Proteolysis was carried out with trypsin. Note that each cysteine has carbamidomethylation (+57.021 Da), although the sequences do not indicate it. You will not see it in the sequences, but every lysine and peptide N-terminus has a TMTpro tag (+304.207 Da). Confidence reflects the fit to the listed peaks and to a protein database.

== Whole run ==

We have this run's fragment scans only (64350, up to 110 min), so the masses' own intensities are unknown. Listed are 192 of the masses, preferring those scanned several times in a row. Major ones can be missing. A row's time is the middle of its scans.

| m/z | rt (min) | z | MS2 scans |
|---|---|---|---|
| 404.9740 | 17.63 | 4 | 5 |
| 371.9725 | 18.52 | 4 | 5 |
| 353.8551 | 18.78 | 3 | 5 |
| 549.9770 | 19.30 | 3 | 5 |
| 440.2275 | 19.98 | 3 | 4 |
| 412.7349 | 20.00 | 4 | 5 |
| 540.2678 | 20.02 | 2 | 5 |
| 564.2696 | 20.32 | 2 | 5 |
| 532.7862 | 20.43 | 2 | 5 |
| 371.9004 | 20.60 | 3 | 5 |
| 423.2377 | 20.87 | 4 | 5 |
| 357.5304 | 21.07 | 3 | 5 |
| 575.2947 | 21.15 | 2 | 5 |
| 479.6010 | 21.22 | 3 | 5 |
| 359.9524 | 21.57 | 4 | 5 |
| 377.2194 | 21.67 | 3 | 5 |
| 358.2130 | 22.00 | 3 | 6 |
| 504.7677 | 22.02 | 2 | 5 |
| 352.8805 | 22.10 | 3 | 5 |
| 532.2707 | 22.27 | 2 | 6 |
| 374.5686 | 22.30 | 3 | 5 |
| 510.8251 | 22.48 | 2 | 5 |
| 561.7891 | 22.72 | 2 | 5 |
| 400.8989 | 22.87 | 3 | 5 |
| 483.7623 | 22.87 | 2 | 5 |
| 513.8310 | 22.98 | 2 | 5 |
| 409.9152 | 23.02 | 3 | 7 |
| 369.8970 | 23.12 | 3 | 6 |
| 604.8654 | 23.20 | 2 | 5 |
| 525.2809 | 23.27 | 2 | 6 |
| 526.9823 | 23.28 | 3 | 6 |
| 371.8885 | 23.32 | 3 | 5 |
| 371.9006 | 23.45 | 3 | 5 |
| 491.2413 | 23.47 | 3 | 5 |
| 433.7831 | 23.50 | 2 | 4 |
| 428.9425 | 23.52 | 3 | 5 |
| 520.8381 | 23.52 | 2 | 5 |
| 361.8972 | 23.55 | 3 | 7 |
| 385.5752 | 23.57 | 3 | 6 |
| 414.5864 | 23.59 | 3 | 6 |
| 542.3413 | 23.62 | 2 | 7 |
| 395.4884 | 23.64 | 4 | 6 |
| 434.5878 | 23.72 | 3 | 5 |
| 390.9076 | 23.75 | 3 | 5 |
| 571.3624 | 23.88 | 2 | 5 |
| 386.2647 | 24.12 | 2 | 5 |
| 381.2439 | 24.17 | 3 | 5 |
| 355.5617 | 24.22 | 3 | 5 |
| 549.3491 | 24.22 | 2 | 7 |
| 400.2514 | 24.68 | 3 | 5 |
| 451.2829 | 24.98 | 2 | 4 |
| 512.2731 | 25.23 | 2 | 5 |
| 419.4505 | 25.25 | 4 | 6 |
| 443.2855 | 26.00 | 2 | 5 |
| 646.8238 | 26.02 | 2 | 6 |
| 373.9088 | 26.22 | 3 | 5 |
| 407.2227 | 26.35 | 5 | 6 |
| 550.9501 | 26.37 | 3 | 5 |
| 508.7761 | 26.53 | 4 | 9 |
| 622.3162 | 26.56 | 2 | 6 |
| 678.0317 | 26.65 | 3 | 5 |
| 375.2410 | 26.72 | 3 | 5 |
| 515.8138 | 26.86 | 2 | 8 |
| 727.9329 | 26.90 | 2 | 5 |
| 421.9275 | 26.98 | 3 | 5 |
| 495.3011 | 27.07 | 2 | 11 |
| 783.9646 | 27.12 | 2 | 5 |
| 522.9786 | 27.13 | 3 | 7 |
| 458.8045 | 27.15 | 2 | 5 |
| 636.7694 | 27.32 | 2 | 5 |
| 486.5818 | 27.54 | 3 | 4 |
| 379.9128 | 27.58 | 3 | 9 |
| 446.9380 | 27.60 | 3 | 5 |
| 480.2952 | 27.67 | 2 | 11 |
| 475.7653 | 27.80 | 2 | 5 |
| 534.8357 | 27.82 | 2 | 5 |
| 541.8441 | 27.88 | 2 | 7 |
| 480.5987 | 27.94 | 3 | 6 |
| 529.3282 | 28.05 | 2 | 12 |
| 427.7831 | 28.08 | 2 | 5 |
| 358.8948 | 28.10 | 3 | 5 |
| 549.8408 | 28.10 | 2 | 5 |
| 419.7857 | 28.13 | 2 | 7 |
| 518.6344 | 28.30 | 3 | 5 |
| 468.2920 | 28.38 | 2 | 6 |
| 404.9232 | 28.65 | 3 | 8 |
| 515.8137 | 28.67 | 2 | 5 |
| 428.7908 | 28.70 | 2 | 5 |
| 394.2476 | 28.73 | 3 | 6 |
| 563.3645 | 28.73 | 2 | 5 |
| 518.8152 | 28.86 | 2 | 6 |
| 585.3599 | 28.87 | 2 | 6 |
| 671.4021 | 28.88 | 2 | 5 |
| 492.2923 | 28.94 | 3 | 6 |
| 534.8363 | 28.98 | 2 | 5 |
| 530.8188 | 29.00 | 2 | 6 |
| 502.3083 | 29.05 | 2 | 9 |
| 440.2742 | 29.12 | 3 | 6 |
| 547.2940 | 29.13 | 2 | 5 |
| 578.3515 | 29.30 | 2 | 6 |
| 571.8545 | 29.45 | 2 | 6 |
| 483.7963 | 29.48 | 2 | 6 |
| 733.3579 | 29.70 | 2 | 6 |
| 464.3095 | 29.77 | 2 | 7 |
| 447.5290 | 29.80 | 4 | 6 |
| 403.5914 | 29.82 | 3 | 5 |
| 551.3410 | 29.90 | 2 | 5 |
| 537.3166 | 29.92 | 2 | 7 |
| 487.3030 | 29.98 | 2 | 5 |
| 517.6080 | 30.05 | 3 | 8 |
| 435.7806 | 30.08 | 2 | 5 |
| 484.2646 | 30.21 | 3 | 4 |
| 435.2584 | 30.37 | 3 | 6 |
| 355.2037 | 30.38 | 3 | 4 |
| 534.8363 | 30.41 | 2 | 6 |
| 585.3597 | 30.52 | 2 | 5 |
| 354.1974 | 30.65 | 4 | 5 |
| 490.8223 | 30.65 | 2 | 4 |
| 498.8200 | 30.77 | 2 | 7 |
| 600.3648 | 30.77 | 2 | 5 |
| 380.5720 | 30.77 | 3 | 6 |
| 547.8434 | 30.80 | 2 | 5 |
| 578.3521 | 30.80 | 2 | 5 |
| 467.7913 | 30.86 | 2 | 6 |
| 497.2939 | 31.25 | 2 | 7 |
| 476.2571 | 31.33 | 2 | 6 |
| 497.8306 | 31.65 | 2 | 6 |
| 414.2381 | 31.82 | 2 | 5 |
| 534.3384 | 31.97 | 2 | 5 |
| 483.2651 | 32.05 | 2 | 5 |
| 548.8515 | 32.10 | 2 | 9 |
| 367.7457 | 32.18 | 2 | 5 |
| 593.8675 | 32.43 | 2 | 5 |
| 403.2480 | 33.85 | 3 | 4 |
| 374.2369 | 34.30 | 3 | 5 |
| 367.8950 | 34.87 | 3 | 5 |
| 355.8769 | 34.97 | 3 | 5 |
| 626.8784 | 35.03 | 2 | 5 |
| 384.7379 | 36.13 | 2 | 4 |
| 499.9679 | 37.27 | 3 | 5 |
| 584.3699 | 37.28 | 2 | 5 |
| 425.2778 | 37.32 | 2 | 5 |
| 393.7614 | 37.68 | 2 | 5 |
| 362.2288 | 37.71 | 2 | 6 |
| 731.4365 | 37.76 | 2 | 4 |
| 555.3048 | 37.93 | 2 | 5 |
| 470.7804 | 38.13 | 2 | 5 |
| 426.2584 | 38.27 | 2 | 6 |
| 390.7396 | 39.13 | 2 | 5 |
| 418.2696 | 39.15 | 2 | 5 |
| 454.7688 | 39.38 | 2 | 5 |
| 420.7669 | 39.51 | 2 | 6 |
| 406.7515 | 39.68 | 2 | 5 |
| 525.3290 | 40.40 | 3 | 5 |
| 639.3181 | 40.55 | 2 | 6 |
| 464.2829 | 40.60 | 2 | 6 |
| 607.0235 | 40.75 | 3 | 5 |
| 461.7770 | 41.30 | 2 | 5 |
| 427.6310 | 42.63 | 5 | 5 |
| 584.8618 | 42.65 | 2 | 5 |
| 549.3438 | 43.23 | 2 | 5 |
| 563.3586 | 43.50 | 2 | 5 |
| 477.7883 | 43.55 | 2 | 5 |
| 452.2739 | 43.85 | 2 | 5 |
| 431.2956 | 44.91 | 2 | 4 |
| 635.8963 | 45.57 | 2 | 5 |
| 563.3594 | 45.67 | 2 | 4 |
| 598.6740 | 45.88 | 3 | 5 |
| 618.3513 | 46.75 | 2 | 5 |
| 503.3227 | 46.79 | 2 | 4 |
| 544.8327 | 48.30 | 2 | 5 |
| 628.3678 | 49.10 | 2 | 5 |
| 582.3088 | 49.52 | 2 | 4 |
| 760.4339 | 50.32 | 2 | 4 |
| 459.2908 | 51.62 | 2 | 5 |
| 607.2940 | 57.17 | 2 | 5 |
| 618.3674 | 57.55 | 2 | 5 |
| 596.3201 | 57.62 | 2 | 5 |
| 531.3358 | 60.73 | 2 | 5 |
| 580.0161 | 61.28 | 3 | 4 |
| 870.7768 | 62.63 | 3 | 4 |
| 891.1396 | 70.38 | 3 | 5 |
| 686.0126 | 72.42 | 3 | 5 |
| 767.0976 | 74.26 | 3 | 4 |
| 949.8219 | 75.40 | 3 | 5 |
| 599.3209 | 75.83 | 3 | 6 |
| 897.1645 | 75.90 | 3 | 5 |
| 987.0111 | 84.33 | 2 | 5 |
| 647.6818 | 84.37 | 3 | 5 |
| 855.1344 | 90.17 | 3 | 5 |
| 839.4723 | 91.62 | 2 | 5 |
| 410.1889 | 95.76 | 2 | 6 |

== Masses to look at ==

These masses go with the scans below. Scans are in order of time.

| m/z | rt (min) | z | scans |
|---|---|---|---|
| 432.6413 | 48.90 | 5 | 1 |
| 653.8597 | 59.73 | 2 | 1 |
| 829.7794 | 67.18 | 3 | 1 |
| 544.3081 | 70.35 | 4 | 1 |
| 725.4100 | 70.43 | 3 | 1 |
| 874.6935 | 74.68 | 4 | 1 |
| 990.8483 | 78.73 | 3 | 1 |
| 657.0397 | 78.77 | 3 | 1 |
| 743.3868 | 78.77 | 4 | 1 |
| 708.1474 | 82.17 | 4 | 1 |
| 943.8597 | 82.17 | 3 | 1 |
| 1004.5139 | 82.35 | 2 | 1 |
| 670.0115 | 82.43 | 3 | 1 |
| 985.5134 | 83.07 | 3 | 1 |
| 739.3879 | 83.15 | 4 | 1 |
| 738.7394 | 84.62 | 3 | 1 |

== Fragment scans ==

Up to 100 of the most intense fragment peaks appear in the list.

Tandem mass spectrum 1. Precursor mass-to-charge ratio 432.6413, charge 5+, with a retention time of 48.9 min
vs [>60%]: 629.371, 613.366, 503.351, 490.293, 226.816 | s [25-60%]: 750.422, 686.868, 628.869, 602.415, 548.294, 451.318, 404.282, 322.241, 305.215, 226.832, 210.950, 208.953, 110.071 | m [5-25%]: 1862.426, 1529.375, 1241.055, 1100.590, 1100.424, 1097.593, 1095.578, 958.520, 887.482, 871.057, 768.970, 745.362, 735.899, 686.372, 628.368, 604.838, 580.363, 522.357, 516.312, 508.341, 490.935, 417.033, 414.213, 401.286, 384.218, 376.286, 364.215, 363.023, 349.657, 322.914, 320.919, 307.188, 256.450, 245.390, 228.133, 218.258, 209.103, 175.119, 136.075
Sequence: QGAGAVYLHAHHPDILR
Confidence: 99%
What each peak is: [(110.07, "imm(H)"), (136.08, "imm(Y)"), (175.12, "y1"), (228.13, "internal-GAV"), (305.22, "cleaved tag"), (307.19, "y5^2"), (401.29, "y3"), (414.21, "internal-YLH"), (490.29, "b2"), (490.94, "y12^3"), (516.31, "y4"), (548.29, "y9^2"), (604.84, "y10^2"), (613.37, "y5"), (686.37, "y11^2"), (735.90, "y12^2"), (750.42, "y6"), (887.48, "y7"), (958.52, "y8"), (1095.58, "y9")]

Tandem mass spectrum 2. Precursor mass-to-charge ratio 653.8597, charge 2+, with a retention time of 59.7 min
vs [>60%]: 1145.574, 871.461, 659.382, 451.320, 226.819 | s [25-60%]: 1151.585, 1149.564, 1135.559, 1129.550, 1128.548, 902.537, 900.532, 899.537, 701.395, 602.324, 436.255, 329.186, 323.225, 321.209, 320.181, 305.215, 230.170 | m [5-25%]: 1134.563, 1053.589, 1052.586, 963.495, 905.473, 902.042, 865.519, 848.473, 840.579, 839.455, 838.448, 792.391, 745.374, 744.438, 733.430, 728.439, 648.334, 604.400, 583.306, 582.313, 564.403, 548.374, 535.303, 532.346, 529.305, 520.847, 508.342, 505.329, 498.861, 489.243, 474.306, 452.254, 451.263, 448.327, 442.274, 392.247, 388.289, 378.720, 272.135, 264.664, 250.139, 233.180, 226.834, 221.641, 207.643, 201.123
Sequence: MPDGSLLNR
Confidence: 95%
What each peak is: [(272.14, "y2-NH3"), (305.22, "cleaved tag"), (436.26, "b1"), (648.33, "b3"), (659.38, "y6"), (792.39, "b5"), (871.46, "y8"), (905.47, "b6")]

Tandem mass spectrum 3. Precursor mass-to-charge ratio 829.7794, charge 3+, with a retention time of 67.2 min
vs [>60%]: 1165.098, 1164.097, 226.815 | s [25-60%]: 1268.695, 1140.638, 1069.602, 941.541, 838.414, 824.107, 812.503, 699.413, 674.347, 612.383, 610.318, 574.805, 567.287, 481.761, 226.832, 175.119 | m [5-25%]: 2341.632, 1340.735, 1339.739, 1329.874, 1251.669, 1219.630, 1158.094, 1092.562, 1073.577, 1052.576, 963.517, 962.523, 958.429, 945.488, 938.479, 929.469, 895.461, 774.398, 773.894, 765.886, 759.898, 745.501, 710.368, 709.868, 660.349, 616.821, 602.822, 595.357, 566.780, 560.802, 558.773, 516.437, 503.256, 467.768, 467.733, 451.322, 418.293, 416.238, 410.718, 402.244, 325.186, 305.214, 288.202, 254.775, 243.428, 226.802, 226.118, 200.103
Sequence: RQNQMWAQAQELSPQVIR
Confidence: 99%
What each peak is: [(175.12, "y1"), (200.10, "internal-AQ"), (226.12, "internal-PQ"), (288.20, "y2"), (305.21, "cleaved tag"), (325.19, "internal-PQV"), (416.24, "b4^2"), (481.76, "b5^2"), (574.81, "b6^2"), (595.36, "y5-NH3"), (610.32, "b7^2"), (612.38, "y5"), (674.35, "b8^2"), (699.41, "y6"), (709.87, "b9^2"), (710.37, "b9^2 13C"), (773.89, "b10^2"), (774.40, "b10^2 13C"), (812.50, "y7"), (824.11, "parent-NH3^3"), (838.41, "b11^2"), (929.47, "b13-H2O^2"), (938.48, "b13^2"), (941.54, "y8"), (945.49, "b5-NH3"), (962.52, "b5"), (1052.58, "y9-NH3"), (1069.60, "y9"), (1140.64, "y10"), (1219.63, "b7"), (1251.67, "y11-NH3"), (1268.70, "y11"), (1339.74, "y12"), (1340.74, "y12 13C")]

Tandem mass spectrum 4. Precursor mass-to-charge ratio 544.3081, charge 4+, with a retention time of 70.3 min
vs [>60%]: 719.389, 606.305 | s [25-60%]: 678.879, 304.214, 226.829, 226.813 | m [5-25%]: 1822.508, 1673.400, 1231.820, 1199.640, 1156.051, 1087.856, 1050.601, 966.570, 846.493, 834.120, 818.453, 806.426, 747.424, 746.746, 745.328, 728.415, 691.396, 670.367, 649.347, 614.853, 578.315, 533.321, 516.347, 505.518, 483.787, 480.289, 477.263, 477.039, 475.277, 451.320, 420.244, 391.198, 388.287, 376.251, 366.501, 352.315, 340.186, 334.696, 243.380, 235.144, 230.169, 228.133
Sequence: DGEIVQYVPFDKR
Confidence: 99%
What each peak is: [(228.13, "internal-VQ"), (304.21, "y2^2"), (391.20, "internal-VQY"), (420.24, "b1"), (475.28, "y5-NH3^2"), (477.26, "b2"), (483.79, "y5^2"), (533.32, "y6^2"), (578.32, "a3"), (606.31, "b3"), (614.85, "y7^2"), (670.37, "y8-NH3^2"), (678.88, "y8^2"), (691.40, "a4"), (719.39, "b4"), (728.42, "y9^2"), (818.45, "b5"), (966.57, "y5")]

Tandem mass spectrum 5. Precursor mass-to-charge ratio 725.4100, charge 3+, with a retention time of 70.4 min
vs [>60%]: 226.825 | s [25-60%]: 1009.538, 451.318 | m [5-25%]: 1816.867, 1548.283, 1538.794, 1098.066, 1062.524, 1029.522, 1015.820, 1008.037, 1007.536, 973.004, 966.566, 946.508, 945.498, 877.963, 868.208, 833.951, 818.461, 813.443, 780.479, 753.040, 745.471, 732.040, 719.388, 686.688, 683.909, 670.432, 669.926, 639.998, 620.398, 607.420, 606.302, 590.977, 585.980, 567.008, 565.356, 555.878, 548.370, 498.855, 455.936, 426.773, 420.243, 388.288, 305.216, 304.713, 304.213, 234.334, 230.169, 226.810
Same neutral mass as scan 4, in a different charge state and at about the same time. Shared peaks include that scan's b1, b3, b4, b5, y2^2 and y5.
Sequence: DGEIVQYVPFDKR
Confidence: 99%
What each peak is: [(304.21, "y2^2"), (305.22, "cleaved tag"), (420.24, "b1"), (606.30, "b3"), (607.42, "y2"), (719.39, "b4"), (818.46, "b5"), (946.51, "b6"), (966.57, "y5")]

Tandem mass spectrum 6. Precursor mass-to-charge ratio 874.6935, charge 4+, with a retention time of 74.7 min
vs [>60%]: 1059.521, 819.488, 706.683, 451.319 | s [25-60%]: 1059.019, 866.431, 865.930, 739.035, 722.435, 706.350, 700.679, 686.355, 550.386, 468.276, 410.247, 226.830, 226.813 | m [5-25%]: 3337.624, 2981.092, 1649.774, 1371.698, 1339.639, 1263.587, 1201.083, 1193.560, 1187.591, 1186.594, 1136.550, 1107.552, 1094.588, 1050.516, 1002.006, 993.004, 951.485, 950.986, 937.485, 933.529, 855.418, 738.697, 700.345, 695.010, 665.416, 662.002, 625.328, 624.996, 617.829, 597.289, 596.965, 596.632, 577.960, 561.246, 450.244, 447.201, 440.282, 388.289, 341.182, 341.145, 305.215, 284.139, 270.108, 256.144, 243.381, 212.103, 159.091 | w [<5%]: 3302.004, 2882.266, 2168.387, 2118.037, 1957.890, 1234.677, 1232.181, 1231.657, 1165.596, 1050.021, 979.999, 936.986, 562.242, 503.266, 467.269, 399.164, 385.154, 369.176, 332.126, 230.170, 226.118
Sequence: YPNDQVGRHPFDGITDPWYNPGDVK
Confidence: 99%
What each peak is: [(159.09, "imm(W)"), (212.10, "internal-PN"), (256.14, "internal-PW-CO"), (270.11, "internal-PGD"), (284.14, "internal-PW"), (305.22, "cleaved tag"), (369.18, "internal-PGDV"), (399.16, "internal-DPW"), (410.25, "y5^2"), (440.28, "a1"), (447.20, "internal-PWY"), (451.32, "y1"), (467.27, "y6^2"), (468.28, "b1"), (550.39, "y2"), (561.25, "internal-PWYN"), (596.63, "b13^3"), (596.97, "b13^3 13C"), (617.83, "b8^2"), (665.42, "y3"), (686.36, "b9^2"), (706.35, "b16^3"), (706.68, "b16^3 13C"), (722.44, "y4"), (738.70, "b17^3"), (739.04, "b17^3 13C"), (819.49, "y5"), (865.93, "b12^2"), (866.43, "b12^2 13C"), (933.53, "y6"), (950.99, "b14^2"), (1050.02, "b16-H2O^2"), (1050.52, "b16-NH3^2"), (1059.02, "b16^2"), (1059.52, "b16^2 13C"), (1107.55, "b17^2"), (1371.70, "b9")]

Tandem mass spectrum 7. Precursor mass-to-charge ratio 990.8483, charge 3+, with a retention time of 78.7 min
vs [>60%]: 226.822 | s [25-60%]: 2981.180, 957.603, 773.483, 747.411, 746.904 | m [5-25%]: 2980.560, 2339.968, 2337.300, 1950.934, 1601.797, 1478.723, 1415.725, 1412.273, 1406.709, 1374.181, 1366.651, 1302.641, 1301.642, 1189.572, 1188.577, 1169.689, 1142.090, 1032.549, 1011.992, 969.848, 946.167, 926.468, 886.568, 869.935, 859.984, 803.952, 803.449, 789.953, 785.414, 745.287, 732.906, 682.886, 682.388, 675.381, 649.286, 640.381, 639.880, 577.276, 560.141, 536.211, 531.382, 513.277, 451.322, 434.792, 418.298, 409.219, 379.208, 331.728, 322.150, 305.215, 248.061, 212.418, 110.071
Sequence: LIGGQIAPDHGEILFDGENIPAM(+15.99)SR
Confidence: 90%
What each peak is: [(110.07, "imm(H)"), (305.22, "cleaved tag"), (418.30, "b1"), (513.28, "y5-CH4SO"), (531.38, "b2"), (536.21, "internal-PDHGE"), (577.28, "y5"), (682.39, "b11^2"), (746.90, "b12^2"), (747.41, "b12^2 13C"), (773.48, "b5"), (803.45, "b13^2"), (859.98, "b14^2"), (886.57, "b6"), (926.47, "y9-CH4SO"), (957.60, "b7"), (1169.69, "b9"), (1301.64, "y12-CH4SO"), (1302.64, "y12-CH4SO 13C"), (1478.72, "y13")]

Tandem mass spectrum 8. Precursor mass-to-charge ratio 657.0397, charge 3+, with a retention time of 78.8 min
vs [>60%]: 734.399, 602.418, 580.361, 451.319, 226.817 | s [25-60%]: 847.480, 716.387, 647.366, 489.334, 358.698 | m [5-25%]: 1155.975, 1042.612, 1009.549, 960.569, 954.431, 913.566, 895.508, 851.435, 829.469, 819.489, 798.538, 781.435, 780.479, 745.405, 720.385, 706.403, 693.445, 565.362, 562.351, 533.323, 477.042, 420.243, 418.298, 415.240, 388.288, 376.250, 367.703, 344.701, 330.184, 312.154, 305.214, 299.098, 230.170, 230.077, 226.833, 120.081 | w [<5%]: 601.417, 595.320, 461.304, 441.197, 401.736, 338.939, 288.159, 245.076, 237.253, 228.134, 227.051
Sequence: DINSLINDSIEK
Confidence: 99%
What each peak is: [(228.13, "internal-IN"), (230.08, "internal-ND"), (305.21, "cleaved tag"), (420.24, "b1"), (451.32, "y1"), (533.32, "b2"), (562.35, "y2-H2O"), (580.36, "y2"), (647.37, "b3"), (693.45, "y3"), (706.40, "a4"), (716.39, "b4-H2O"), (734.40, "b4"), (780.48, "y4"), (819.49, "a5"), (829.47, "b5-H2O"), (847.48, "b5"), (895.51, "y5"), (960.57, "b6"), (1009.55, "y6")]

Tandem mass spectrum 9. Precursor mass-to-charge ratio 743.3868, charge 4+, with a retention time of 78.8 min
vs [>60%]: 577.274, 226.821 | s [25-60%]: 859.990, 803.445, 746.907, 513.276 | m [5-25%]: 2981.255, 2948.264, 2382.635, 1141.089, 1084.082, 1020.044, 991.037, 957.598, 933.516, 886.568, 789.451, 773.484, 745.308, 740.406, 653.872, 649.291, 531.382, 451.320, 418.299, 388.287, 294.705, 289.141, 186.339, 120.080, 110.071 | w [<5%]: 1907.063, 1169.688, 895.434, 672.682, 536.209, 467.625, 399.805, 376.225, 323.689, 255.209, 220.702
Same neutral mass as scan 7, in a different charge state and at about the same time. Shared peaks include that scan's b5, b6, b7, b9, b12^2, b13^2, b14^2 and y5.
Sequence: LIGGQIAPDHGEILFDGENIPAM(+15.99)SR
Confidence: 99%
What each peak is: [(110.07, "imm(H)"), (120.08, "imm(F)"), (289.14, "y5^2"), (418.30, "b1"), (513.28, "y5-CH4SO"), (531.38, "b2"), (536.21, "internal-PDHGE"), (577.27, "y5"), (649.29, "internal-PDHGEI"), (653.87, "b10^2"), (740.41, "y7-CH4SO"), (746.91, "b12^2"), (773.48, "b5"), (803.45, "b13^2"), (859.99, "b14^2"), (886.57, "b6"), (933.52, "b15^2"), (957.60, "b7"), (991.04, "b16^2"), (1084.08, "b18^2"), (1141.09, "b19^2"), (1169.69, "b9")]

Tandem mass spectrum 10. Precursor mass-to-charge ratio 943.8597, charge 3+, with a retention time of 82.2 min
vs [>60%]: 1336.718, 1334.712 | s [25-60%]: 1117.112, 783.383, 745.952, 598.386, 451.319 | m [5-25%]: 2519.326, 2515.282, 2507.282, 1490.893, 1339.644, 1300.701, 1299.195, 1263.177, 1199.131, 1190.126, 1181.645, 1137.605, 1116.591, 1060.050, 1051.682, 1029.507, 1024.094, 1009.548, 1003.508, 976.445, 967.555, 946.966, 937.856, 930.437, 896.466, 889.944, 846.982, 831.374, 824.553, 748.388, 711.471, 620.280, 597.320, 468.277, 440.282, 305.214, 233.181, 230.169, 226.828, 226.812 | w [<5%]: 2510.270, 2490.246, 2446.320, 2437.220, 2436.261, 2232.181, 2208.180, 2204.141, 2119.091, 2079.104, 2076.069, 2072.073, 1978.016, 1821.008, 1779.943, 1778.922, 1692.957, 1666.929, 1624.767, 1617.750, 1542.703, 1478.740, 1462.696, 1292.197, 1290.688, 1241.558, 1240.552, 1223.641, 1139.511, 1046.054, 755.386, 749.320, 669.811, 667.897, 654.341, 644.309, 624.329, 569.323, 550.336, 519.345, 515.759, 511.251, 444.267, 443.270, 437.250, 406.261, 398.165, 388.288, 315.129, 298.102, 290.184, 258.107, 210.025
Sequence: YEGEIIQSDRPGENILLFK
Confidence: 99%
What each peak is: [(305.21, "cleaved tag"), (398.17, "internal-PGEN"), (440.28, "a1"), (451.32, "y1"), (468.28, "b1"), (511.25, "internal-PGENI"), (569.32, "a2"), (597.32, "b2"), (598.39, "y2"), (624.33, "internal-PGENIL"), (654.34, "b3"), (667.90, "y9^2"), (711.47, "y3"), (745.95, "y10^2"), (748.39, "b10^2"), (755.39, "a4"), (783.38, "b4"), (824.55, "y4"), (846.98, "y12^2"), (889.94, "b13^2"), (896.47, "b5"), (937.86, "parent-H2O^3"), (946.97, "b14^2"), (967.56, "y14^2"), (1003.51, "b15^2"), (1009.55, "b6"), (1024.09, "y15^2"), (1051.68, "y6"), (1060.05, "b16^2"), (1116.59, "b17^2"), (1137.61, "b7"), (1181.65, "y18^2"), (1190.13, "b18^2"), (1478.74, "b10-NH3"), (1490.89, "y10"), (1692.96, "y12"), (1821.01, "y13"), (2119.09, "b16"), (2232.18, "b17")]

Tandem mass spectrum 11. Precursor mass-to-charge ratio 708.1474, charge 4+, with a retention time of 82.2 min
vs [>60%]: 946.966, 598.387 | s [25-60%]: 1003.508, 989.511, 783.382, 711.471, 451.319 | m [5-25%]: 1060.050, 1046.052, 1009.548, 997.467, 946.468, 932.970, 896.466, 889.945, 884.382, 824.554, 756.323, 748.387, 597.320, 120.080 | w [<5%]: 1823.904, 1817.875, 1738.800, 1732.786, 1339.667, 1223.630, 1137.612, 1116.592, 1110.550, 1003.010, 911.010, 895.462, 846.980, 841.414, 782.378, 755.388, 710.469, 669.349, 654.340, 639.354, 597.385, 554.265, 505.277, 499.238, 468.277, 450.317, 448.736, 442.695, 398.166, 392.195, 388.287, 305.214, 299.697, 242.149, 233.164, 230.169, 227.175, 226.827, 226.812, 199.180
The same neutral mass as scan 10, at another charge and at about the same time. Recurring here: that scan's b15^2, b16^2, b17^2, y1, y2, y3, y4 and y12^2.
Sequence: YEGEIIQSDRPGENILLFK
Confidence: 99%
What each peak is: [(120.08, "imm(F)"), (199.18, "internal-II-CO"), (227.18, "internal-II"), (242.15, "internal-IQ"), (299.70, "y2^2"), (305.21, "cleaved tag"), (398.17, "internal-PGEN"), (451.32, "y1"), (468.28, "b1"), (597.32, "b2"), (598.39, "y2"), (654.34, "b3"), (711.47, "y3"), (748.39, "b10^2"), (755.39, "a4"), (783.38, "b4"), (824.55, "y4"), (846.98, "y12^2"), (889.95, "b13^2"), (896.47, "b5"), (911.01, "y13^2"), (946.97, "b14^2"), (1003.51, "b15^2"), (1009.55, "b6"), (1060.05, "b16^2"), (1116.59, "b17^2"), (1137.61, "b7"), (1339.67, "b9")]

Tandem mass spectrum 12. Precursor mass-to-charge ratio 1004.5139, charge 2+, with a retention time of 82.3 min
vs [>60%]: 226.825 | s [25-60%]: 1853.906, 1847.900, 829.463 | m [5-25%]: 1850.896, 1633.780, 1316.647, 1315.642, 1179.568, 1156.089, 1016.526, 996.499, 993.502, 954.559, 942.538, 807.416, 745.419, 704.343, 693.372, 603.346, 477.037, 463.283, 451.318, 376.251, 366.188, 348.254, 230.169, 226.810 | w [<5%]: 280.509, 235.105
Sequence: ASTENWADNIQWLR
Confidence: 90%
What each peak is: [(348.25, "a1"), (376.25, "b1"), (463.28, "b2"), (693.37, "b4"), (807.42, "b5"), (829.46, "y6"), (993.50, "b6"), (1179.57, "b8"), (1315.64, "y10"), (1316.65, "y10 13C")]

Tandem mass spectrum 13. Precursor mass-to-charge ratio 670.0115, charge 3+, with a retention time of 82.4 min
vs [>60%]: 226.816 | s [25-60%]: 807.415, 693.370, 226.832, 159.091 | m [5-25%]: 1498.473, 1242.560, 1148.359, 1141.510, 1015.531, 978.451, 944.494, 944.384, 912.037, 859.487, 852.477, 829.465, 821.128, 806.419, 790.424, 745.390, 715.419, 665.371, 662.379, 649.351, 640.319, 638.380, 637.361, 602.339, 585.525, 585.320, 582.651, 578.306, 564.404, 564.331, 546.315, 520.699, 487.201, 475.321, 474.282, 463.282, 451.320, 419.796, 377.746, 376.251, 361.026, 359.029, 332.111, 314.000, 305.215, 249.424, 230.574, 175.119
Same neutral mass as scan 12, at another charge and at about the same time. Shared peaks include that scan's b1, b2, b4, b5 and y6.
Sequence: ASTENWADNIQWLR
Confidence: 99%
What each peak is: [(159.09, "imm(W)"), (175.12, "y1"), (305.22, "cleaved tag"), (376.25, "b1"), (463.28, "b2"), (474.28, "y3"), (546.32, "b3-H2O"), (564.33, "b3"), (602.34, "y4"), (693.37, "b4"), (715.42, "y5"), (807.42, "b5"), (829.47, "y6"), (944.49, "y7"), (1015.53, "y8")]

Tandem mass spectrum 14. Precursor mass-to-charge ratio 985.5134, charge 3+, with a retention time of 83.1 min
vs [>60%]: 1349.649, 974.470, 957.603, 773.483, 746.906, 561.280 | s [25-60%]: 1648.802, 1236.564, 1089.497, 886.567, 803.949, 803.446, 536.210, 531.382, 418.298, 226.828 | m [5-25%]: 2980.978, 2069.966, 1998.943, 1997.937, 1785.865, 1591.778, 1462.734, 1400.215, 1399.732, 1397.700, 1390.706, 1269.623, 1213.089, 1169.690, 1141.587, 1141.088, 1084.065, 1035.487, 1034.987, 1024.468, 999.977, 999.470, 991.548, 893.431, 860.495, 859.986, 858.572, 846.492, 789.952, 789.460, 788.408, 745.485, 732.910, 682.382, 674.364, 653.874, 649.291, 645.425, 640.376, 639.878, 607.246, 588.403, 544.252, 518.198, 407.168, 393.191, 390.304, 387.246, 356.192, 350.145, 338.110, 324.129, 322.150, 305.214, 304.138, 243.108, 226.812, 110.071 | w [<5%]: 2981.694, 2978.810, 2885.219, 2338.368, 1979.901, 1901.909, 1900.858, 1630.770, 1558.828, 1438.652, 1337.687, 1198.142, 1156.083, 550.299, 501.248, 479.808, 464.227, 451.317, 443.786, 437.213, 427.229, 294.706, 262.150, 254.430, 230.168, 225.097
Against scan 9, this peptide measures about 16.00 Da lighter. Shared peaks include scan 9's b7, b9, b10^2, b12^2, b13^2, b14^2, b18^2 and b19^2. Moved by the same mass: scan 9's y5 to 561.28.
Sequence: LIGGQIAPDHGEILFDGENIPAMSR
Confidence: 99%
What each peak is: [(110.07, "imm(H)"), (243.11, "internal-GGQ"), (262.15, "y2"), (305.21, "cleaved tag"), (324.13, "internal-HGE"), (350.15, "internal-PDH"), (356.19, "internal-IGGQ"), (390.30, "a1"), (393.19, "y3"), (407.17, "internal-PDHG"), (418.30, "b1"), (437.21, "internal-HGEI"), (464.23, "y4"), (531.38, "b2"), (536.21, "internal-PDHGE"), (544.25, "y5-NH3"), (561.28, "y5"), (588.40, "b3"), (645.43, "b4"), (649.29, "internal-PDHGEI"), (653.87, "b10^2"), (674.36, "y6"), (682.38, "b11^2"), (745.49, "a5"), (746.91, "b12^2"), (773.48, "b5"), (788.41, "y7"), (803.45, "b13^2"), (803.95, "b13^2 13C"), (858.57, "a6"), (859.99, "b14^2"), (860.50, "b14^2 13C"), (886.57, "b6"), (893.43, "y16^2"), (957.60, "b7"), (974.47, "y9"), (999.47, "y18^2"), (999.98, "y18^2 13C"), (1034.99, "y19^2"), (1084.07, "b18^2"), (1089.50, "y10"), (1141.09, "b19^2"), (1169.69, "b9"), (1236.56, "y11"), (1349.65, "y12"), (1390.71, "b24^2"), (1462.73, "y13"), (1591.78, "y14"), (1648.80, "y15"), (1785.87, "y16"), (1997.94, "y18"), (1998.94, "y18 13C")]

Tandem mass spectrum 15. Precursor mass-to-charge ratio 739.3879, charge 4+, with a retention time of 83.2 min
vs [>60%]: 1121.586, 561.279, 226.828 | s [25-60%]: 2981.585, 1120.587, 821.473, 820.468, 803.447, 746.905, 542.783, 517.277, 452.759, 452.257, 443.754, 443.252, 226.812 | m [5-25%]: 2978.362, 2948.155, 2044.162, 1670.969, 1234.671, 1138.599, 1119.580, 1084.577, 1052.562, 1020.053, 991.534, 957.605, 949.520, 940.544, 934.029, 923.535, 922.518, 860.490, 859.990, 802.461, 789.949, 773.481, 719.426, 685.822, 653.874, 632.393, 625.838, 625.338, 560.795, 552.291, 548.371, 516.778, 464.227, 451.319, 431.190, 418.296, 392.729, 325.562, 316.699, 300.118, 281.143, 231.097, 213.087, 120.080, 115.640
The same neutral mass as scan 14, in a different charge state and at about the same time. Shared peaks include scan 14's b5, b7, b10^2, b12^2, b13^2, b14^2, y4 and y5.
Sequence: LIGGQIAPDHGEILFDGENIPAMSR
Confidence: 90%
What each peak is: [(120.08, "imm(F)"), (281.14, "y5^2"), (418.30, "b1"), (464.23, "y4"), (561.28, "y5"), (653.87, "b10^2"), (746.91, "b12^2"), (773.48, "b5"), (803.45, "b13^2"), (859.99, "b14^2"), (860.49, "b14^2 13C"), (957.61, "b7")]

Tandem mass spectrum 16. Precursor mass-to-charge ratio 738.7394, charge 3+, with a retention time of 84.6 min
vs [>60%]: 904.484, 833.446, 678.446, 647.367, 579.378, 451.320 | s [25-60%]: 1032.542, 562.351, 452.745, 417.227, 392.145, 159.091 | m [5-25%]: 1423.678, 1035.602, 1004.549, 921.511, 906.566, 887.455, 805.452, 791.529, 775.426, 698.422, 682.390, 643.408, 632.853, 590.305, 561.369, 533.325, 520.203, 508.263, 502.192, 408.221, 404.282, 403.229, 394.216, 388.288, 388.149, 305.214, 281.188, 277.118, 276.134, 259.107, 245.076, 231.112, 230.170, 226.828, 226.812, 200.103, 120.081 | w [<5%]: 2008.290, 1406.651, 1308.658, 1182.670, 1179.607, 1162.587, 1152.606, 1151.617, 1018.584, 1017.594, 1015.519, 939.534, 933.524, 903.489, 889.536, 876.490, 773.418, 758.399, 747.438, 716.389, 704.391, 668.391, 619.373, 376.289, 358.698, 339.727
Sequence: VENWAQFEDIVQK
Confidence: 99%
What each peak is: [(120.08, "imm(F)"), (159.09, "imm(W)"), (200.10, "internal-AQ"), (245.08, "internal-ED"), (259.11, "internal-FE-H2O"), (276.13, "internal-QF"), (277.12, "internal-FE"), (305.21, "cleaved tag"), (339.73, "y3^2"), (376.29, "a1"), (392.15, "internal-FED"), (404.28, "b1"), (451.32, "y1"), (520.20, "internal-QFED"), (533.33, "b2"), (561.37, "y2-H2O"), (562.35, "y2-NH3"), (579.38, "y2"), (619.37, "a3"), (647.37, "b3"), (678.45, "y3"), (775.43, "y10-H2O^2"), (791.53, "y4"), (805.45, "a4"), (833.45, "b4"), (876.49, "a5"), (887.46, "b5-NH3"), (889.54, "y5-NH3"), (904.48, "b5"), (1004.55, "a6"), (1015.52, "b6-NH3"), (1017.59, "y6-H2O"), (1032.54, "b6"), (1035.60, "y6"), (1151.62, "a7"), (1162.59, "b7-NH3"), (1179.61, "b7"), (1182.67, "y7"), (1308.66, "b8"), (1406.65, "b9-NH3"), (1423.68, "b9")]

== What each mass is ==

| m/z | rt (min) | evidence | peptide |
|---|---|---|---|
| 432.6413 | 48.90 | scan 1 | QGAGAVYLHAHHPDILR |
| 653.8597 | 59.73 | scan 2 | MPDGSLLNR |
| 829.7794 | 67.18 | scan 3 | RQNQMWAQAQELSPQVIR |
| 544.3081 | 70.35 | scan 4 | DGEIVQYVPFDKR |
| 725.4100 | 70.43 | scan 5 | DGEIVQYVPFDKR |
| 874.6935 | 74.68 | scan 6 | YPNDQVGRHPFDGITDPWYNPGDVK |
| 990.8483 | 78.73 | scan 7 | LIGGQIAPDHGEILFDGENIPAM(+15.99)SR |
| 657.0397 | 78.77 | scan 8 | DINSLINDSIEK |
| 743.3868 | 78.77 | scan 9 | LIGGQIAPDHGEILFDGENIPAM(+15.99)SR |
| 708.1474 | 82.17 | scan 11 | YEGEIIQSDRPGENILLFK |
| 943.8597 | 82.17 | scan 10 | YEGEIIQSDRPGENILLFK |
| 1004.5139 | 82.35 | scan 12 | ASTENWADNIQWLR |
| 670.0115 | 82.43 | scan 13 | ASTENWADNIQWLR |
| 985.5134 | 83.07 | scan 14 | LIGGQIAPDHGEILFDGENIPAMSR |
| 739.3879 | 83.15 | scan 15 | LIGGQIAPDHGEILFDGENIPAMSR |
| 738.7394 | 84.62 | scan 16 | VENWAQFEDIVQK |